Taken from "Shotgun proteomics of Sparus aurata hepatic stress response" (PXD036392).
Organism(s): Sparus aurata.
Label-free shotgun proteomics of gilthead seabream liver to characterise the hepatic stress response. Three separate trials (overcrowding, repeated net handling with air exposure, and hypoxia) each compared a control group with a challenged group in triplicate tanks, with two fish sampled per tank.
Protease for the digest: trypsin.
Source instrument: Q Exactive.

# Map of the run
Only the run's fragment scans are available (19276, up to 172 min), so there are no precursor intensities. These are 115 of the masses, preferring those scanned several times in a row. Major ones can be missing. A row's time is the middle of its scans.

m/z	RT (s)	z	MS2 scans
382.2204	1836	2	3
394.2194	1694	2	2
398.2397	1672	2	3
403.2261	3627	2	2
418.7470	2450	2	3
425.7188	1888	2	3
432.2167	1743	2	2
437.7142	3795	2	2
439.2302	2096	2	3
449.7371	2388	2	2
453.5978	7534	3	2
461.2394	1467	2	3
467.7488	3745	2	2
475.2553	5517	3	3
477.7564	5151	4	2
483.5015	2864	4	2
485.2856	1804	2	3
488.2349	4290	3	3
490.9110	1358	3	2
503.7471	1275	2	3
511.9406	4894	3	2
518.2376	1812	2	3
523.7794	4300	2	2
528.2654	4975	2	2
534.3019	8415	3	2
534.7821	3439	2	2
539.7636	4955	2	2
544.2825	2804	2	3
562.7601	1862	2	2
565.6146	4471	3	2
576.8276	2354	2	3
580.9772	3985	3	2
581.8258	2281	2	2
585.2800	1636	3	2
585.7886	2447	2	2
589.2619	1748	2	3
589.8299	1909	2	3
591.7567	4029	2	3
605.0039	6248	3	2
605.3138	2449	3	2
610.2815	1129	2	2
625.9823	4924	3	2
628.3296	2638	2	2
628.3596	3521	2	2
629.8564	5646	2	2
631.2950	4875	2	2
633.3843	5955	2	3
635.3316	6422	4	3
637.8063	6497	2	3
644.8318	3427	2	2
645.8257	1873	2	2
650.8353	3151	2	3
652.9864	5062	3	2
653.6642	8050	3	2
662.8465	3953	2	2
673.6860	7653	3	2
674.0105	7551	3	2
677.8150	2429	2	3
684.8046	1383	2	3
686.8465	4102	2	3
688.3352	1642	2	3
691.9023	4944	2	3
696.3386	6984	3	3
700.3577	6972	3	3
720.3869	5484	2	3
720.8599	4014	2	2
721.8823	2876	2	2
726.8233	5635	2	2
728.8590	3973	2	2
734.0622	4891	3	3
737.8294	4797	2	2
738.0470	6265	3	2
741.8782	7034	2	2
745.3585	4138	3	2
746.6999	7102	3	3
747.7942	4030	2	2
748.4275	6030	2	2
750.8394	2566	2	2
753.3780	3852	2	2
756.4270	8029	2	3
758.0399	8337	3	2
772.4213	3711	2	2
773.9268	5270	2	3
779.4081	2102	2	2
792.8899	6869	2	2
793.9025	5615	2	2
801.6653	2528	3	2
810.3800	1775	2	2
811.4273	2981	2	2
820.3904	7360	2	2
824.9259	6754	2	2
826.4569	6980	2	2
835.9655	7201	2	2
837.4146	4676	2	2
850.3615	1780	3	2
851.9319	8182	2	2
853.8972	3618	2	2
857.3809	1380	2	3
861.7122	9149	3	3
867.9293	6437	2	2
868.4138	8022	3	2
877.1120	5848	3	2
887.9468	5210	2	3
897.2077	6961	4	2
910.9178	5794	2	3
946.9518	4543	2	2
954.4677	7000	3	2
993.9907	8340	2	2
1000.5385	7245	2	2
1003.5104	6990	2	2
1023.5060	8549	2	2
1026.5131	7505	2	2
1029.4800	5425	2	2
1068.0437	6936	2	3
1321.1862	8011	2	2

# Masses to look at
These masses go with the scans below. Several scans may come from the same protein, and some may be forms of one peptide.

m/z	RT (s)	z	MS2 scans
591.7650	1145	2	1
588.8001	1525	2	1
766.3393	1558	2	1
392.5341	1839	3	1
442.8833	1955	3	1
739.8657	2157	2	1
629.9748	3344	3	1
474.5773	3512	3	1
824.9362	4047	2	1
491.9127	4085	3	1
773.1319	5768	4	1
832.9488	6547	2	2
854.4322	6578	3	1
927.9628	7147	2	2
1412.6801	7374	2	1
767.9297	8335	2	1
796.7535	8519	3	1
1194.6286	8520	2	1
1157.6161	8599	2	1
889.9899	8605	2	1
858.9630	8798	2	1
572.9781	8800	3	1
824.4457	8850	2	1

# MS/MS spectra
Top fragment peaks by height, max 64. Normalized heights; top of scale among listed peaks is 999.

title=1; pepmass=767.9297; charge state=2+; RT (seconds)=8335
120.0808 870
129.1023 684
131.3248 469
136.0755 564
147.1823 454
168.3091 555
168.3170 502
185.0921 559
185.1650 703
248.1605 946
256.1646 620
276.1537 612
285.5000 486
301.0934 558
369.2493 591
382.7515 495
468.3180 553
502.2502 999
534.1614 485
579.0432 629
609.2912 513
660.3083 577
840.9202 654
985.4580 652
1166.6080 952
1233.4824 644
Fragment ions: 502.25 y4; 1166.61 y10; 120.08 F immonium; 185.17 a2; 129.10 y1-H2O; 256.16 internal VGV; 276.15 y2; 369.25 b4; 468.32 b5
Suggested sequence: IVGVVLFFSAPEEK
Est. probability: 0.90
Protein: Crystallin, zeta (quinone reductase) (CRYZ, A0A671VR93)

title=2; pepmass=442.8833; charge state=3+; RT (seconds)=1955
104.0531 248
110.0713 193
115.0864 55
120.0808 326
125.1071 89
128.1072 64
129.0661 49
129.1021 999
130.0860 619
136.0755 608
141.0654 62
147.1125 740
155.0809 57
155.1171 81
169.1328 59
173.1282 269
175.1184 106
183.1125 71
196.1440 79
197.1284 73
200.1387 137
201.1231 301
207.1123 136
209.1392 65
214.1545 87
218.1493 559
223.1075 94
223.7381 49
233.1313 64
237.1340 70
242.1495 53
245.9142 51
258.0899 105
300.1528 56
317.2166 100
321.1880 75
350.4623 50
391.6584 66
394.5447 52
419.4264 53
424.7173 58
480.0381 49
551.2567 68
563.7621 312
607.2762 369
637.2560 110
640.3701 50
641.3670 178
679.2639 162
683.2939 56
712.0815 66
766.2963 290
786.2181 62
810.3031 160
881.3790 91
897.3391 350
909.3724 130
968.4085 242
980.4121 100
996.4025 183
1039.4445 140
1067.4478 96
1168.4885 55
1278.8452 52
Fragment ions: 129.10 y1-H2O; 147.11 y1; 130.09 y1-NH3; 136.08 Y immonium; 218.15 y2; 607.28 y10++; 563.76 y9++; 201.12 b2; 173.13 a2; 104.05 M immonium; 200.14 y2-H2O; 317.22 y3; 183.11 b2-H2O; 424.72 y7++
Suggested sequence: LSYDRDEMVAK
Est. probability: 0.99
Protein: Transaldolase (TALDO1, A0A671TRA6)

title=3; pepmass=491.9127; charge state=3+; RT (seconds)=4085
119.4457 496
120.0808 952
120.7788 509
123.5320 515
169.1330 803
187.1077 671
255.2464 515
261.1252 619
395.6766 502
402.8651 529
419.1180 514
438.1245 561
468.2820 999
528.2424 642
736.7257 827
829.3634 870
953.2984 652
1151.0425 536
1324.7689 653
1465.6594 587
Fragment ions: 468.28 b5-CH4SO; 829.36 y7; 528.24 y4; 261.13 b2
Suggested sequence: M[Oxidation]IALSIDSVEDHK
Est. probability: 0.90
Protein: Peroxiredoxin-6 (prdx6, A0A671V7L5)

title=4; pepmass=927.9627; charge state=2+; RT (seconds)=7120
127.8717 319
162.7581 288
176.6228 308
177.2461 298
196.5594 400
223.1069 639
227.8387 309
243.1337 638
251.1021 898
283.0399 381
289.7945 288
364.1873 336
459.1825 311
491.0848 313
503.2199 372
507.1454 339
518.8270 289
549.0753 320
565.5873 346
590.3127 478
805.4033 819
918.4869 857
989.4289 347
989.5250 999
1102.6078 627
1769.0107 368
Fragment ions: 989.53 y9; 251.10 b2; 918.49 y8; 805.40 y7; 223.11 a2; 243.13 internal LE; 1102.61 y10; 590.31 y5; 503.22 internal LEME; 364.19 b3; 459.18 internal SQDQ
Suggested sequence: SYLEMEIALSQDQISK
Est. probability: 0.90
Protein: Reticulon (RTN1, A0A671WDF5)

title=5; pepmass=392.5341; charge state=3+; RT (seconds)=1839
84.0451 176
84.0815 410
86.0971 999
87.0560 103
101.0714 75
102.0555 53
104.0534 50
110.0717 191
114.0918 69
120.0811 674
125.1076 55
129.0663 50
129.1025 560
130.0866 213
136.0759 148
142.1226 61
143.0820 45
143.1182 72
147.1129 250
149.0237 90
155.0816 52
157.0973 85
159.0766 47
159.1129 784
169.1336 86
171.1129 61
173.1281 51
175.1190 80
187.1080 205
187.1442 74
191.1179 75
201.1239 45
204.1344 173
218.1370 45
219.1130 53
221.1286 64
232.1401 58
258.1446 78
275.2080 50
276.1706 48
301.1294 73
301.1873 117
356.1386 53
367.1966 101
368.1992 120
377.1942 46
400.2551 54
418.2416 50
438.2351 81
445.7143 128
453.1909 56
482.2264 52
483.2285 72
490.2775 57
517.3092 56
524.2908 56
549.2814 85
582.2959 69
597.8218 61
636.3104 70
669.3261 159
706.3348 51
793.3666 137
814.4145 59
Fragment ions: 159.11 a2; 129.10 y1-H2O; 84.08 K-NH3 immonium; 147.11 y1; 130.09 y1-NH3; 187.11 b2; 110.07 H immonium; 84.05 Q-NH3 immonium; 136.08 Y immonium; 793.37 y6; 445.71 y7++; 438.24 y3; 258.14 y2-NH3; 101.07 Q immonium; 453.19 internal PSMH; 356.14 internal SMH; 706.33 y5; 104.05 M immonium
Suggested sequence: SVVPSMHYQK
Est. probability: 0.99
Protein: Carnitine O-palmitoyltransferase 2, mitochondrial (CPT2, A0A671UYL3)

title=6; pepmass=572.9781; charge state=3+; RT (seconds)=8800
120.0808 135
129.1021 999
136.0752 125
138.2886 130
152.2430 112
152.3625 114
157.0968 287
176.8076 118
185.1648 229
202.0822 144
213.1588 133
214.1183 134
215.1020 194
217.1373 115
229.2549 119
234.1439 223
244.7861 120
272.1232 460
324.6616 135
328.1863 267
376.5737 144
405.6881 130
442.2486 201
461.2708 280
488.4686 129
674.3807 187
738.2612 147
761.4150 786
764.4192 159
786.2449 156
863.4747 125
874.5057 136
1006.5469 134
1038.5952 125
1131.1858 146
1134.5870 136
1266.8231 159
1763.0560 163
Fragment ions: 129.10 a2; 761.42 y7; 272.12 b3; 157.10 b2; 461.27 y4; 328.19 internal DVI; 185.16 internal VI-CO; 234.14 y2; 215.10 internal VD; 674.38 y6; 202.08 internal SN; 1134.59 y10; 874.51 y8; 214.12 internal NV; 213.16 internal VI
Suggested sequence: GVDVIVEMLSNVNLSK
Est. probability: 0.99
Protein: Crystallin, zeta (quinone reductase) (CRYZ, A0A671VR93)

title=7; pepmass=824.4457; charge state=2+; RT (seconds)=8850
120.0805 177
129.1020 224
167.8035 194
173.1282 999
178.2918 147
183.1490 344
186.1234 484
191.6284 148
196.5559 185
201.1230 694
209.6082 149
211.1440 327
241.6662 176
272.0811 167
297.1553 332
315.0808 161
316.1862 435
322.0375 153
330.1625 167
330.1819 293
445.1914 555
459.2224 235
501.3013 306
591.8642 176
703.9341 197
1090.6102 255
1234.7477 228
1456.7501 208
Fragment ions: 173.13 a2; 201.12 b2; 445.19 b4; 186.12 internal GK; 316.19 y3; 183.15 internal PI-CO; 211.14 internal PI; 501.30 y5; 1090.61 y10; 120.08 F immonium; 330.16 b3
Suggested sequence: SLEDIFTVLEGKPIS
Est. probability: 0.90
Protein: Carnitine O-palmitoyltransferase 2, mitochondrial (CPT2, A0A671UYL3)

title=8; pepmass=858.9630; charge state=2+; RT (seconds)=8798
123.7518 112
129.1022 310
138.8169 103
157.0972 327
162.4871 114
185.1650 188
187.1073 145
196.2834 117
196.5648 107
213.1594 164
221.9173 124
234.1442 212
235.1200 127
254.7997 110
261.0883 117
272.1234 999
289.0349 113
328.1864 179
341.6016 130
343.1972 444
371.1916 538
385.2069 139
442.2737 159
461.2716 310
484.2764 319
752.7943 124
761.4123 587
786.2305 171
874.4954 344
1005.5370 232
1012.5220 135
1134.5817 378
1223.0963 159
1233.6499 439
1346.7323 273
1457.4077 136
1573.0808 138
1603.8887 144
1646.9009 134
Same neutral mass as scan 6, in a different charge state and at about the same time. Recurring here: that scan's b2, b3, y2, y4, y7, y8 and y10.
Fragment ions: 272.12 b3; 761.41 y7; 371.19 b4; 343.20 a4; 1233.65 y11; 1134.58 y10; 874.50 y8; 157.10 b2; 484.28 b5; 129.10 a2; 461.27 y4; 1346.73 y12; 1005.54 y9; 234.14 y2; 185.17 internal VI-CO; 328.19 internal DVI; 213.16 internal VI; 261.09 internal EM
Suggested sequence: GVDVIVEMLSNVNLSK
Est. probability: 0.99
Protein: Crystallin, zeta (quinone reductase) (CRYZ, A0A671VR93)

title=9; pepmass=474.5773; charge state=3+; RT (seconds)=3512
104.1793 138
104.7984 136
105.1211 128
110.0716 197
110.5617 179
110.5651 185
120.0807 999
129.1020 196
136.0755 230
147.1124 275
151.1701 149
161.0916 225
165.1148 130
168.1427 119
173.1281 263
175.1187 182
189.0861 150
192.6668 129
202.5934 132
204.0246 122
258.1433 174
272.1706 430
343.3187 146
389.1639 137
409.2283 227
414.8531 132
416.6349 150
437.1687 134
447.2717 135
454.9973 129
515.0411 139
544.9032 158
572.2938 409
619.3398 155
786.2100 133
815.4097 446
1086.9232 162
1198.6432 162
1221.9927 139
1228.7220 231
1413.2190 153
Fragment ions: 120.08 F immonium; 815.41 y7; 272.17 y2; 572.29 y4; 136.08 Y immonium; 409.23 y3; 161.09 a2; 110.07 H immonium; 175.12 y1; 189.09 b2
Suggested sequence: TSITGFGSVYHPR
Est. probability: 0.99
Protein: Spermatogenesis-associated serine-rich protein 2-like (spats2, A0A671U430)

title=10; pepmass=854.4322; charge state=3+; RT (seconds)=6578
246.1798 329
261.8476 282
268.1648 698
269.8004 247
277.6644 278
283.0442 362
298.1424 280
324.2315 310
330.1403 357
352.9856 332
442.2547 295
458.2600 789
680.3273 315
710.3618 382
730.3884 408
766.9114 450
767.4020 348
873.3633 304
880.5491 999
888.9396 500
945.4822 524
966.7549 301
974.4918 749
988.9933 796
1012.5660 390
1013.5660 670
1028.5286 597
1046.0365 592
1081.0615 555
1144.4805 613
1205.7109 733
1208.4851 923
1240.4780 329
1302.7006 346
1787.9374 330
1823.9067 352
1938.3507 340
Fragment ions: 988.99 y17++; 1081.06 y19++; 945.48 y16++; 888.94 y15++; 766.91 y13++; 710.36 y12++; 330.14 b3; 767.40 b8-H2O
Suggested sequence: NSQAALSLDELPSLYTRPEAETR
Est. probability: 0.90
Protein: MICOS complex subunit (APOO, A0A671X919)

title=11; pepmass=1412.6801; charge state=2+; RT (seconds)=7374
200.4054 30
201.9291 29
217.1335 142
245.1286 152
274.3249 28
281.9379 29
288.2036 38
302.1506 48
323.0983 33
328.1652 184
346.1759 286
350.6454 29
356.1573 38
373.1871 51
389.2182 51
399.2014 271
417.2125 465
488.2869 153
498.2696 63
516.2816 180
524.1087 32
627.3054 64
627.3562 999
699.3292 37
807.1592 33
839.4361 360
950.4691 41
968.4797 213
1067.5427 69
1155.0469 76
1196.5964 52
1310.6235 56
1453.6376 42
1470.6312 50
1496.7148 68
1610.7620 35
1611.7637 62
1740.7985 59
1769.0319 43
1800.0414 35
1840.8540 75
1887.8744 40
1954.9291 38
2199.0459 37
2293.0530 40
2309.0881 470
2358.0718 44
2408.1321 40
Fragment ions: 627.36 y5; 2309.09 y20; 417.21 b4; 839.44 y7; 346.18 b3; 399.20 b4-H2O; 968.48 y8; 328.17 b3-H2O; 516.28 b5; 488.29 a5; 245.13 b2; 217.13 a2; 1155.05 y20++; 1840.85 y15; 1067.54 y9; 1496.71 y12; 498.27 b5-H2O; 1611.76 y13 13C; 1740.80 b16-NH3; 1310.62 y11; 1196.60 y10; 389.22 a4; 950.47 y8-H2O; 2408.13 y21; 288.20 y2; 356.16 internal PSGN; 1610.76 y13
Suggested sequence: PFTAVPSGNLTENWNEVEPDPNQLR
Est. probability: 0.99
Protein: Homogentisate 1,2-dioxygenase (HGD, A0A671WMF0)

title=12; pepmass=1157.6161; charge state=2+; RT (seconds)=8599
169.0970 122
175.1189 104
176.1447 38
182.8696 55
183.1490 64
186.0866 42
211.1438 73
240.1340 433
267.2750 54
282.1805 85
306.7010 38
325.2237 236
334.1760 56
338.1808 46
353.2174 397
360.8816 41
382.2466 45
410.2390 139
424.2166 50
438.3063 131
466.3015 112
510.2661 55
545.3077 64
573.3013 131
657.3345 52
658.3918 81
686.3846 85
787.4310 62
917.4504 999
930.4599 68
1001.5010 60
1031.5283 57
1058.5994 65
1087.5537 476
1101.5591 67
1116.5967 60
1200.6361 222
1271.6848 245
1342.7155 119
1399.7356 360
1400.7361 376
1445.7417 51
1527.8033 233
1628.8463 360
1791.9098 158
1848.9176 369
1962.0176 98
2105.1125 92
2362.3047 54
Fragment ions: 917.45 y7; 1087.55 y9; 240.13 internal PAA; 353.22 b4; 1400.74 y13 13C; 1848.92 y17; 1399.74 y13; 1628.85 y15; 1271.68 y11; 325.22 a4; 1527.80 y14; 1200.64 y10; 1791.91 y16; 410.24 internal PAALG; 573.30 internal PAALGY; 438.31 a5; 169.10 internal PA; 1342.72 y12; 466.30 b5; 175.12 y1; 1962.02 y18; 282.18 b3; 686.38 b7; 658.39 a7; 211.14 b2; 183.15 a2; 787.43 b8; 334.18 internal LGY; 510.27 y4; 657.33 y5; 338.18 y2; 186.09 internal QG
Suggested sequence: LPAALGYTQGAALGIPYFTAYR
Est. probability: 0.99
Protein: Crystallin, zeta (quinone reductase) (CRYZ, A0A671VR93)

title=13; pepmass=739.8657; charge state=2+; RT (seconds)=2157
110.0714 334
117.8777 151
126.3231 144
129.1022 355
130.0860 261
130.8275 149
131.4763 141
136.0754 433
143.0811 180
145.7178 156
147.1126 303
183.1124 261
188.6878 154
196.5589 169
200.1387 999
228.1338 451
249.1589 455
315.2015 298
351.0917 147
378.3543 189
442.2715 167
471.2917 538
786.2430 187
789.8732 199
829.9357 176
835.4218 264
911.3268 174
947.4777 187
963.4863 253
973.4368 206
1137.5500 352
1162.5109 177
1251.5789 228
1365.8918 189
Fragment ions: 200.14 a2; 471.29 y4; 228.13 b2; 136.08 Y immonium; 129.10 y1-H2O; 1137.55 y10; 147.11 y1; 835.42 y7; 130.09 y1-NH3; 963.49 y8
Suggested sequence: NLNSSQYNSPINK
Est. probability: 0.99
Protein: Nuclear pore complex protein Nup98-Nup96 (NUP98, A0A671V005)

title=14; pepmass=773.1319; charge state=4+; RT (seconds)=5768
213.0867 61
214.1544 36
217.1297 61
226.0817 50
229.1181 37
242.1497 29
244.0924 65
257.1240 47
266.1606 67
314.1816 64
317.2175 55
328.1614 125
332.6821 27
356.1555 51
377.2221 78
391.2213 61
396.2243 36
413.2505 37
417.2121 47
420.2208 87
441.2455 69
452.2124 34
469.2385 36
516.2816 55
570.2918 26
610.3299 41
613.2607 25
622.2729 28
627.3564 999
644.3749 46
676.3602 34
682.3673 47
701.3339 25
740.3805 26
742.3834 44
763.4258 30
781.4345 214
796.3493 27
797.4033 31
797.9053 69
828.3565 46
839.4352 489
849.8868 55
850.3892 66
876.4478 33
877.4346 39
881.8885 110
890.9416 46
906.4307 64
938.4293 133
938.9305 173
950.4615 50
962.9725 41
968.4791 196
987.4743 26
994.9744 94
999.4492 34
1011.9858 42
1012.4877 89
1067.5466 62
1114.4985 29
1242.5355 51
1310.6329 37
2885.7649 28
Compared with scan 11, the neutral mass is about 265.15 Da heavier. The peaks in common include that scan's y5, y7, y8, y9 and y11. Moved by the same mass: that scan's b4 to 682.37 (b6 here), b5 to 781.43 (b7 here).
Fragment ions: 627.36 y5; 839.44 y7; 781.43 b7; 968.48 y8; 1012.49 b18++ 13C; 420.22 y7++; 266.16 b2; 244.09 internal EN; 314.18 y5++; 1067.55 y9; 391.22 b7++; 213.09 internal PD; 516.28 internal PFTAV; 356.16 internal PSGN; 950.46 y8-H2O; 226.08 internal EN-H2O; 682.37 b6; 417.21 internal PFTA; 742.38 y6; 1011.99 b18++; 610.33 y5-NH3; 1310.63 y11; 229.12 internal EV; 214.15 internal QL-CO; 469.24 internal PSGNL; 797.40 b15++; 763.43 b7-H2O; 242.15 internal QL; 332.68 b6-H2O++; 570.29 internal PSGNLT; 740.38 b14++
Suggested sequence: HKPFTAVPSGNLTENWNEVEPDPNQLR
Est. probability: 0.90
Protein: Homogentisate 1,2-dioxygenase (HGD, A0A671WMF0)

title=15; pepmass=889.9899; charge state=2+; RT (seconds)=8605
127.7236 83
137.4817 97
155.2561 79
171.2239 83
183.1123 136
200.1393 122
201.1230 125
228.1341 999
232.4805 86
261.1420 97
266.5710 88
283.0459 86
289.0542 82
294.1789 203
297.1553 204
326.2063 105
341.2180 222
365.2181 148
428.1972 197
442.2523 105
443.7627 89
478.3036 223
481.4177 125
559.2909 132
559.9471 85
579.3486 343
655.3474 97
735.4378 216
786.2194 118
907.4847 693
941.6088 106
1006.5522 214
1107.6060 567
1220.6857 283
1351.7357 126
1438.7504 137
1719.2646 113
Fragment ions: 228.13 b2; 907.48 y9; 1107.61 y11; 579.35 y5; 1220.69 y12; 478.30 y4; 341.22 b3; 735.44 y7; 1006.55 y10; 294.18 y2; 365.22 y3; 1438.75 y14; 183.11 internal LS-H2O; 559.29 b5; 1351.74 y13; 201.12 internal LS; 200.14 a2; 655.35 b6-NH3
Suggested sequence: INLSMLTVGDGVTLAFK
Est. probability: 0.99
Protein: Catechol-O-methyltransferase domain containing 1 (COMTD1, A0A671WL19)

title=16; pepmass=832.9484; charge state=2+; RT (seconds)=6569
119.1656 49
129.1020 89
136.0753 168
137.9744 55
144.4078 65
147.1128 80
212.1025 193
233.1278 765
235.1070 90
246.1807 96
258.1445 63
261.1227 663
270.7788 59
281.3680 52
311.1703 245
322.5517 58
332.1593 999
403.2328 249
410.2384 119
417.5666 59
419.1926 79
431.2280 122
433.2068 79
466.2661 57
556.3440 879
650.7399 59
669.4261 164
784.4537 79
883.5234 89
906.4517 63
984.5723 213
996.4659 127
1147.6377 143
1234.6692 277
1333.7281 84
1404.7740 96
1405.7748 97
Fragment ions: 332.16 b3; 556.34 y5; 233.13 a2; 261.12 b2; 1234.67 y11; 403.23 a4; 311.17 internal PNV; 984.57 y9; 212.10 internal PN; 136.08 Y immonium; 669.43 y6; 1147.64 y10; 996.47 b9; 431.23 b4; 410.24 internal PNVV; 1405.77 y13 13C; 246.18 y2; 1404.77 y13; 235.11 internal YA; 129.10 y1-H2O; 883.52 y8; 1333.73 y12; 147.11 y1; 784.45 y7; 258.14 internal AVS
Suggested sequence: PYAVSYTVDIPNVVK
Est. probability: 0.90
Protein: aldehyde dehydrogenase (NAD(+)) (ALDH2, A0A671XID6)

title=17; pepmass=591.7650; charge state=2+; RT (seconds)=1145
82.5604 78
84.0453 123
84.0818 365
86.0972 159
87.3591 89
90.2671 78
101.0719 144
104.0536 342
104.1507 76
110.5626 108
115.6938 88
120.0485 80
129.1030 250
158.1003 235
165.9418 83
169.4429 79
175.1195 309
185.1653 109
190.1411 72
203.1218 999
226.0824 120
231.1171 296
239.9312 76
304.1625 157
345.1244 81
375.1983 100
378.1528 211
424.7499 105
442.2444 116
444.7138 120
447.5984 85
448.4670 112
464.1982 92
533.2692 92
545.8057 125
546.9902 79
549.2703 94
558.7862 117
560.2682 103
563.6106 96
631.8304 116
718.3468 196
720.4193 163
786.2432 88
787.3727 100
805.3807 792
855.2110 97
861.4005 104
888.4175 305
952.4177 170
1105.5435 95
Fragment ions: 203.12 a2; 805.38 y8; 104.05 M immonium; 175.12 y1; 888.42 y9-CH4SO; 231.12 b2; 378.15 b3; 718.35 y7; 952.42 y9; 304.16 y2; 101.07 Q immonium; 84.05 E-H2O immonium; 787.37 y8-H2O; 375.20 y3; 533.27 y5
Suggested sequence: MVM[Oxidation]SQGGTAER
Est. probability: 0.99
Protein: Spermatogenesis-associated serine-rich protein 2-like (spats2, A0A671U430)

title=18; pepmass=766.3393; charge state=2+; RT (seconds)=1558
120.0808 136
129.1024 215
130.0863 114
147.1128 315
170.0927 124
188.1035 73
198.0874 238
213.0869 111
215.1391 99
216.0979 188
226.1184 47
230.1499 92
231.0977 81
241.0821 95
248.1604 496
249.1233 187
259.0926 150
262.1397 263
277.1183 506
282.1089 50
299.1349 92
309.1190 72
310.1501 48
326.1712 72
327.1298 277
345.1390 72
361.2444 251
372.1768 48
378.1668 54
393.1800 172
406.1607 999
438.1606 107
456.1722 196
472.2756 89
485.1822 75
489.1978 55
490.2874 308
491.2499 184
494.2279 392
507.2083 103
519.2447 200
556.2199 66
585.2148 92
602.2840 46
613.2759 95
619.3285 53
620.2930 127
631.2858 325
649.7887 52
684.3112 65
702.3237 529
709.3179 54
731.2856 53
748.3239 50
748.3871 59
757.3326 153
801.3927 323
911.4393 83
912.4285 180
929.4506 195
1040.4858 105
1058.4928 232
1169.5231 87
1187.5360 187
Fragment ions: 702.32 y6; 494.23 y4; 631.29 y5; 801.39 y7; 147.11 y1; 327.13 b4-H2O; 262.14 y2; 198.09 b3-H2O; 1058.49 y9; 129.10 y1-H2O; 456.17 b5-H2O; 929.45 y8; 216.10 b3; 1187.54 y10; 912.43 y8-NH3; 393.18 y3; 757.33 precursor-H2O++; 259.09 internal EE; 130.09 y1-NH3; 213.09 internal TE-H2O; 1040.49 y9-H2O; 613.28 y5-H2O; 241.08 internal EE-H2O; 585.21 b6-H2O; 1169.52 y10-H2O; 911.44 y8-H2O; 231.10 internal TE; 485.18 internal HTMD; 188.10 a3; 345.14 b4; 684.31 y6-H2O; 709.32 y12++; 731.29 b7; 649.79 y11-H2O++; 310.15 internal AHT
Suggested sequence: GGTEEEQVAHTMDK
Est. probability: 0.99
Protein: Transaldolase (TALDO1, A0A671TRA6)

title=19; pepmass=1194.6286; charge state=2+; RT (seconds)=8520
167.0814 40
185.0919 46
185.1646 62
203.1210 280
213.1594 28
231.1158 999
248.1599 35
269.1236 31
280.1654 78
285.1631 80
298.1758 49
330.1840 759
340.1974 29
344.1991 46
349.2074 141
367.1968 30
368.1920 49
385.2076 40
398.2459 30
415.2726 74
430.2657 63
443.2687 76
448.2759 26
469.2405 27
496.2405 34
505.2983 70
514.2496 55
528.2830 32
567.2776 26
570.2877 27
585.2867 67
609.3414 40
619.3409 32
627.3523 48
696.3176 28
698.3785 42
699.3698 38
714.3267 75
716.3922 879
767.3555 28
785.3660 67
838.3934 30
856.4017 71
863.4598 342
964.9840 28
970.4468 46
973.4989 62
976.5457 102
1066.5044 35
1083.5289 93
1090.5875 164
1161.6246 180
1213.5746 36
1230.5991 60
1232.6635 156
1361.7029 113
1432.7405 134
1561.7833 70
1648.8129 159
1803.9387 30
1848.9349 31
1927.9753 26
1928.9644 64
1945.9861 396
Fragment ions: 231.12 b2; 716.39 y7; 330.18 b3; 1945.99 y19; 863.46 y8; 203.12 a2; 1161.62 y11; 1090.59 y10; 1648.81 y16; 1232.66 y12; 349.21 y3; 1432.74 y14; 1361.70 y13; 976.55 y9; 280.17 internal IPS-H2O; 443.27 b4; 415.27 a4; 1561.78 y15; 505.30 y5; 585.29 internal PSLSEA; 1928.96 y19-NH3; 430.27 y4-H2O; 973.50 y19++; 185.16 internal VI-CO; 514.25 internal PSLSE; 368.19 internal PNGV; 298.18 internal IPS; 627.35 b6; 185.09 internal PS; 344.20 internal MVI; 698.38 y7-H2O; 167.08 internal PS-H2O; 609.34 b6-H2O; 385.21 internal PSLS; 699.37 y7-NH3; 248.16 y2; 619.34 y6; 1848.93 y18; 269.12 internal PNG; 213.16 internal VI; 964.98 y19-NH3++; 570.29 internal PNGVTT; 469.24 internal PNGVT; 1927.98 y19-H2O; 448.28 y4
Suggested sequence: VMVIPSLSEAEAANLFPNGVTTK
Est. probability: 0.99
Protein: Peroxiredoxin-6 (prdx6, A0A671V7L5)

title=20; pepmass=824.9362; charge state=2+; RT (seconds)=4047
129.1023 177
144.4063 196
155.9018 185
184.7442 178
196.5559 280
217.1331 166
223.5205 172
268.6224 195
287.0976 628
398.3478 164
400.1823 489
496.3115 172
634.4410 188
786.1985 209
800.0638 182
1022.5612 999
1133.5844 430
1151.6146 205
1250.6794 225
Fragment ions: 1022.56 y9; 287.10 b3; 400.18 b4; 1133.58 y10-NH3; 129.10 y1-H2O
Suggested sequence: DGNLVQPAEIQSHLK
Est. probability: 0.60
Competing matches: other 0.40
Protein: Carnitine O-palmitoyltransferase 2, mitochondrial (CPT2, A0A671UYL3), if the peptide is right

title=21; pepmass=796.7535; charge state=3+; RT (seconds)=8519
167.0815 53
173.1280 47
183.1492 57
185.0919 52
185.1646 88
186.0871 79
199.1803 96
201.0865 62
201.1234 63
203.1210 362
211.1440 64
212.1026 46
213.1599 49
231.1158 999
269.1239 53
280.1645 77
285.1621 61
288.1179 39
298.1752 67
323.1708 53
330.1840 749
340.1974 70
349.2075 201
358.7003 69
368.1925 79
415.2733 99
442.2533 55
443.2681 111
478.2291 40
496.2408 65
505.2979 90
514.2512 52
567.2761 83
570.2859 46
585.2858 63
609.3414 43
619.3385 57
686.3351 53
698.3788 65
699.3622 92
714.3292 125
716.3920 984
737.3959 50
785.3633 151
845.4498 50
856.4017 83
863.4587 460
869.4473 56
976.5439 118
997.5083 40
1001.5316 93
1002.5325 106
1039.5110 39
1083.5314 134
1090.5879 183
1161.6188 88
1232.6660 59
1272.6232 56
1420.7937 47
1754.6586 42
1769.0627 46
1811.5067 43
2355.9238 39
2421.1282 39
The same neutral mass as scan 19, at another charge and at about the same time. Shared peaks include scan 19's y5, y6, y7, y8, y9, y10, y11 and y12.
Fragment ions: 231.12 b2; 716.39 y7; 330.18 b3; 863.46 y8; 203.12 a2; 349.21 y3; 1090.59 y10; 976.54 y9; 443.27 b4; 415.27 a4; 699.36 y7-NH3; 505.30 y5; 1161.62 y11; 185.16 internal VI-CO; 368.19 internal PNGV; 186.09 internal AN; 280.16 internal IPS-H2O; 358.70 y7++; 298.18 internal IPS; 698.38 y7-H2O; 211.14 internal IP; 201.12 internal SL; 585.29 internal PSLSEA; 201.09 internal EA; 1232.67 y12; 183.15 internal IP-CO; 619.34 y6; 167.08 internal PS-H2O; 269.12 internal PNG; 514.25 internal PSLSE; 185.09 internal PS; 845.45 y8-H2O; 213.16 internal VI; 173.13 internal SL-CO; 212.10 internal PN; 570.29 internal PNGVTT; 609.34 b6-H2O; 288.12 internal SEA
Suggested sequence: VMVIPSLSEAEAANLFPNGVTTK
Est. probability: 0.99
Protein: Peroxiredoxin-6 (prdx6, A0A671V7L5)

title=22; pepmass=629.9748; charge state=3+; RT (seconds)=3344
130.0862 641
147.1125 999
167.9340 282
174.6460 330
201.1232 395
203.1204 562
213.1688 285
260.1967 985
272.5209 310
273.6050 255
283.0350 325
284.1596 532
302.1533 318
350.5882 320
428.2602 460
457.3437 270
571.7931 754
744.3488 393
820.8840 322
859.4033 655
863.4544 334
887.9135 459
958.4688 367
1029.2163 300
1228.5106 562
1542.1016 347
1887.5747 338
Fragment ions: 147.11 y1; 260.20 y2; 571.79 y10++; 859.40 y15++; 130.09 y1-NH3; 887.91 y16++; 744.35 y13++; 302.15 b3
Suggested sequence: IGMVETDGQDRPVDDIK
Est. probability: 0.90
Protein: Peptidyl-prolyl cis-trans isomerase (PPIL1, A0A671XT14)

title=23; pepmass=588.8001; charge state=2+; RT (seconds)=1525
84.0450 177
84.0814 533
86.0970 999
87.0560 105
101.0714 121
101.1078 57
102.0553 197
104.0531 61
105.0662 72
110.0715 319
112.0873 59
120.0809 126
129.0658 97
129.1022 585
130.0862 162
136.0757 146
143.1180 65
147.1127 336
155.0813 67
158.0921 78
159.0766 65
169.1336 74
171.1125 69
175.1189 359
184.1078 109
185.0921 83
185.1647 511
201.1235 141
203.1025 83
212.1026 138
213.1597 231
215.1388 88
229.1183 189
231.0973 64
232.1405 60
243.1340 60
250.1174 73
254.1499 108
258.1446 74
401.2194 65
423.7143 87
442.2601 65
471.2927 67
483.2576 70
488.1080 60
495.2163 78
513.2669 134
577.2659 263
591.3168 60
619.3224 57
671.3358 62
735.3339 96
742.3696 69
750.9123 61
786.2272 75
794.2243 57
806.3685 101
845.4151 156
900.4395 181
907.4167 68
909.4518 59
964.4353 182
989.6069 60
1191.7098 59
Fragment ions: 86.10 L/I immonium; 129.10 y1-H2O; 84.08 K-NH3 immonium; 185.16 a2; 147.11 y1; 577.27 y5; 213.16 b2; 102.06 E immonium; 964.44 y10; 900.44 y10-CH4SO; 84.05 E-H2O immonium; 130.09 y1-NH3; 513.27 y5-CH4SO; 806.37 y8; 735.33 y7; 742.37 y8-CH4SO; 907.42 y9; 442.26 b5; 671.34 y7-CH4SO; 104.05 M immonium; 101.11 K immonium
Suggested sequence: VLGTAGTPEGM[Oxidation]K
Est. probability: 0.99
Protein: Crystallin, zeta (quinone reductase) (CRYZ, A0A671VR93)

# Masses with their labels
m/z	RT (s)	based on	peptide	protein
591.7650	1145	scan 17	MVM[Oxidation]SQGGTAER	spats2
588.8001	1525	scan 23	VLGTAGTPEGM[Oxidation]K	CRYZ
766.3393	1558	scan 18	GGTEEEQVAHTMDK	TALDO1
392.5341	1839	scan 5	SVVPSMHYQK	CPT2
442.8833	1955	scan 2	LSYDRDEMVAK	TALDO1
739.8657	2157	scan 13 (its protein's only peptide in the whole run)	NLNSSQYNSPINK	NUP98 (rests on one peptide)
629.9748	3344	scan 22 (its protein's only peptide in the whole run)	IGMVETDGQDRPVDDIK	PPIL1 (rests on one peptide)
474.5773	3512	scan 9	TSITGFGSVYHPR	spats2
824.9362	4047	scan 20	DGNLVQPAEIQSHLK (uncertain)	CPT2, if the peptide is right
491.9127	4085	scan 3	M[Oxidation]IALSIDSVEDHK	prdx6
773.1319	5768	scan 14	HKPFTAVPSGNLTENWNEVEPDPNQLR	HGD
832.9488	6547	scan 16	PYAVSYTVDIPNVVK	ALDH2
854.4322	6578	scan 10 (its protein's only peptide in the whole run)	NSQAALSLDELPSLYTRPEAETR	APOO (rests on one peptide)
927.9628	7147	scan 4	SYLEMEIALSQDQISK	RTN1
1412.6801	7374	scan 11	PFTAVPSGNLTENWNEVEPDPNQLR	HGD
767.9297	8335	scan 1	IVGVVLFFSAPEEK	CRYZ
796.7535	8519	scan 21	VMVIPSLSEAEAANLFPNGVTTK	prdx6
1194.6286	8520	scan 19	VMVIPSLSEAEAANLFPNGVTTK	prdx6
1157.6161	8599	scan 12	LPAALGYTQGAALGIPYFTAYR	CRYZ
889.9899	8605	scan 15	INLSMLTVGDGVTLAFK	COMTD1
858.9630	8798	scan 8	GVDVIVEMLSNVNLSK	CRYZ
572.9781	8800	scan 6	GVDVIVEMLSNVNLSK	CRYZ
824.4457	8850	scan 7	SLEDIFTVLEGKPIS	CPT2

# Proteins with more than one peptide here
- Scans 1, 6, 8, 12 and 23: 4 peptides of Crystallin, zeta (quinone reductase) (CRYZ, A0A671VR93). These scans cover residues 117-138, 176-187, 217-232 and 266-279 of its 329 residues.
- Scans 2 and 18: 2 peptides of Transaldolase (TALDO1, A0A671TRA6). These scans cover residues 74-87 and 112-122 of its 339 residues.
- Scans 3, 19 and 21: 2 peptides of Peroxiredoxin-6 (prdx6, A0A671V7L5). These scans cover residues 67-79 and 185-207 of its 229 residues.
- Scans 5 and 7: 2 peptides of Carnitine O-palmitoyltransferase 2, mitochondrial (CPT2, A0A671UYL3). These scans cover residues 48-57 and 653-667 of its 667 residues. Scan 20 may belong here too.
- Scans 9 and 17: 2 peptides of Spermatogenesis-associated serine-rich protein 2-like (spats2, A0A671U430). These scans cover residues 21-31 and 351-363 of its 494 residues.
- Scans 11 and 14: 2 peptides of Homogentisate 1,2-dioxygenase (HGD, A0A671WMF0). These scans cover residues 70-96 of its 453 residues.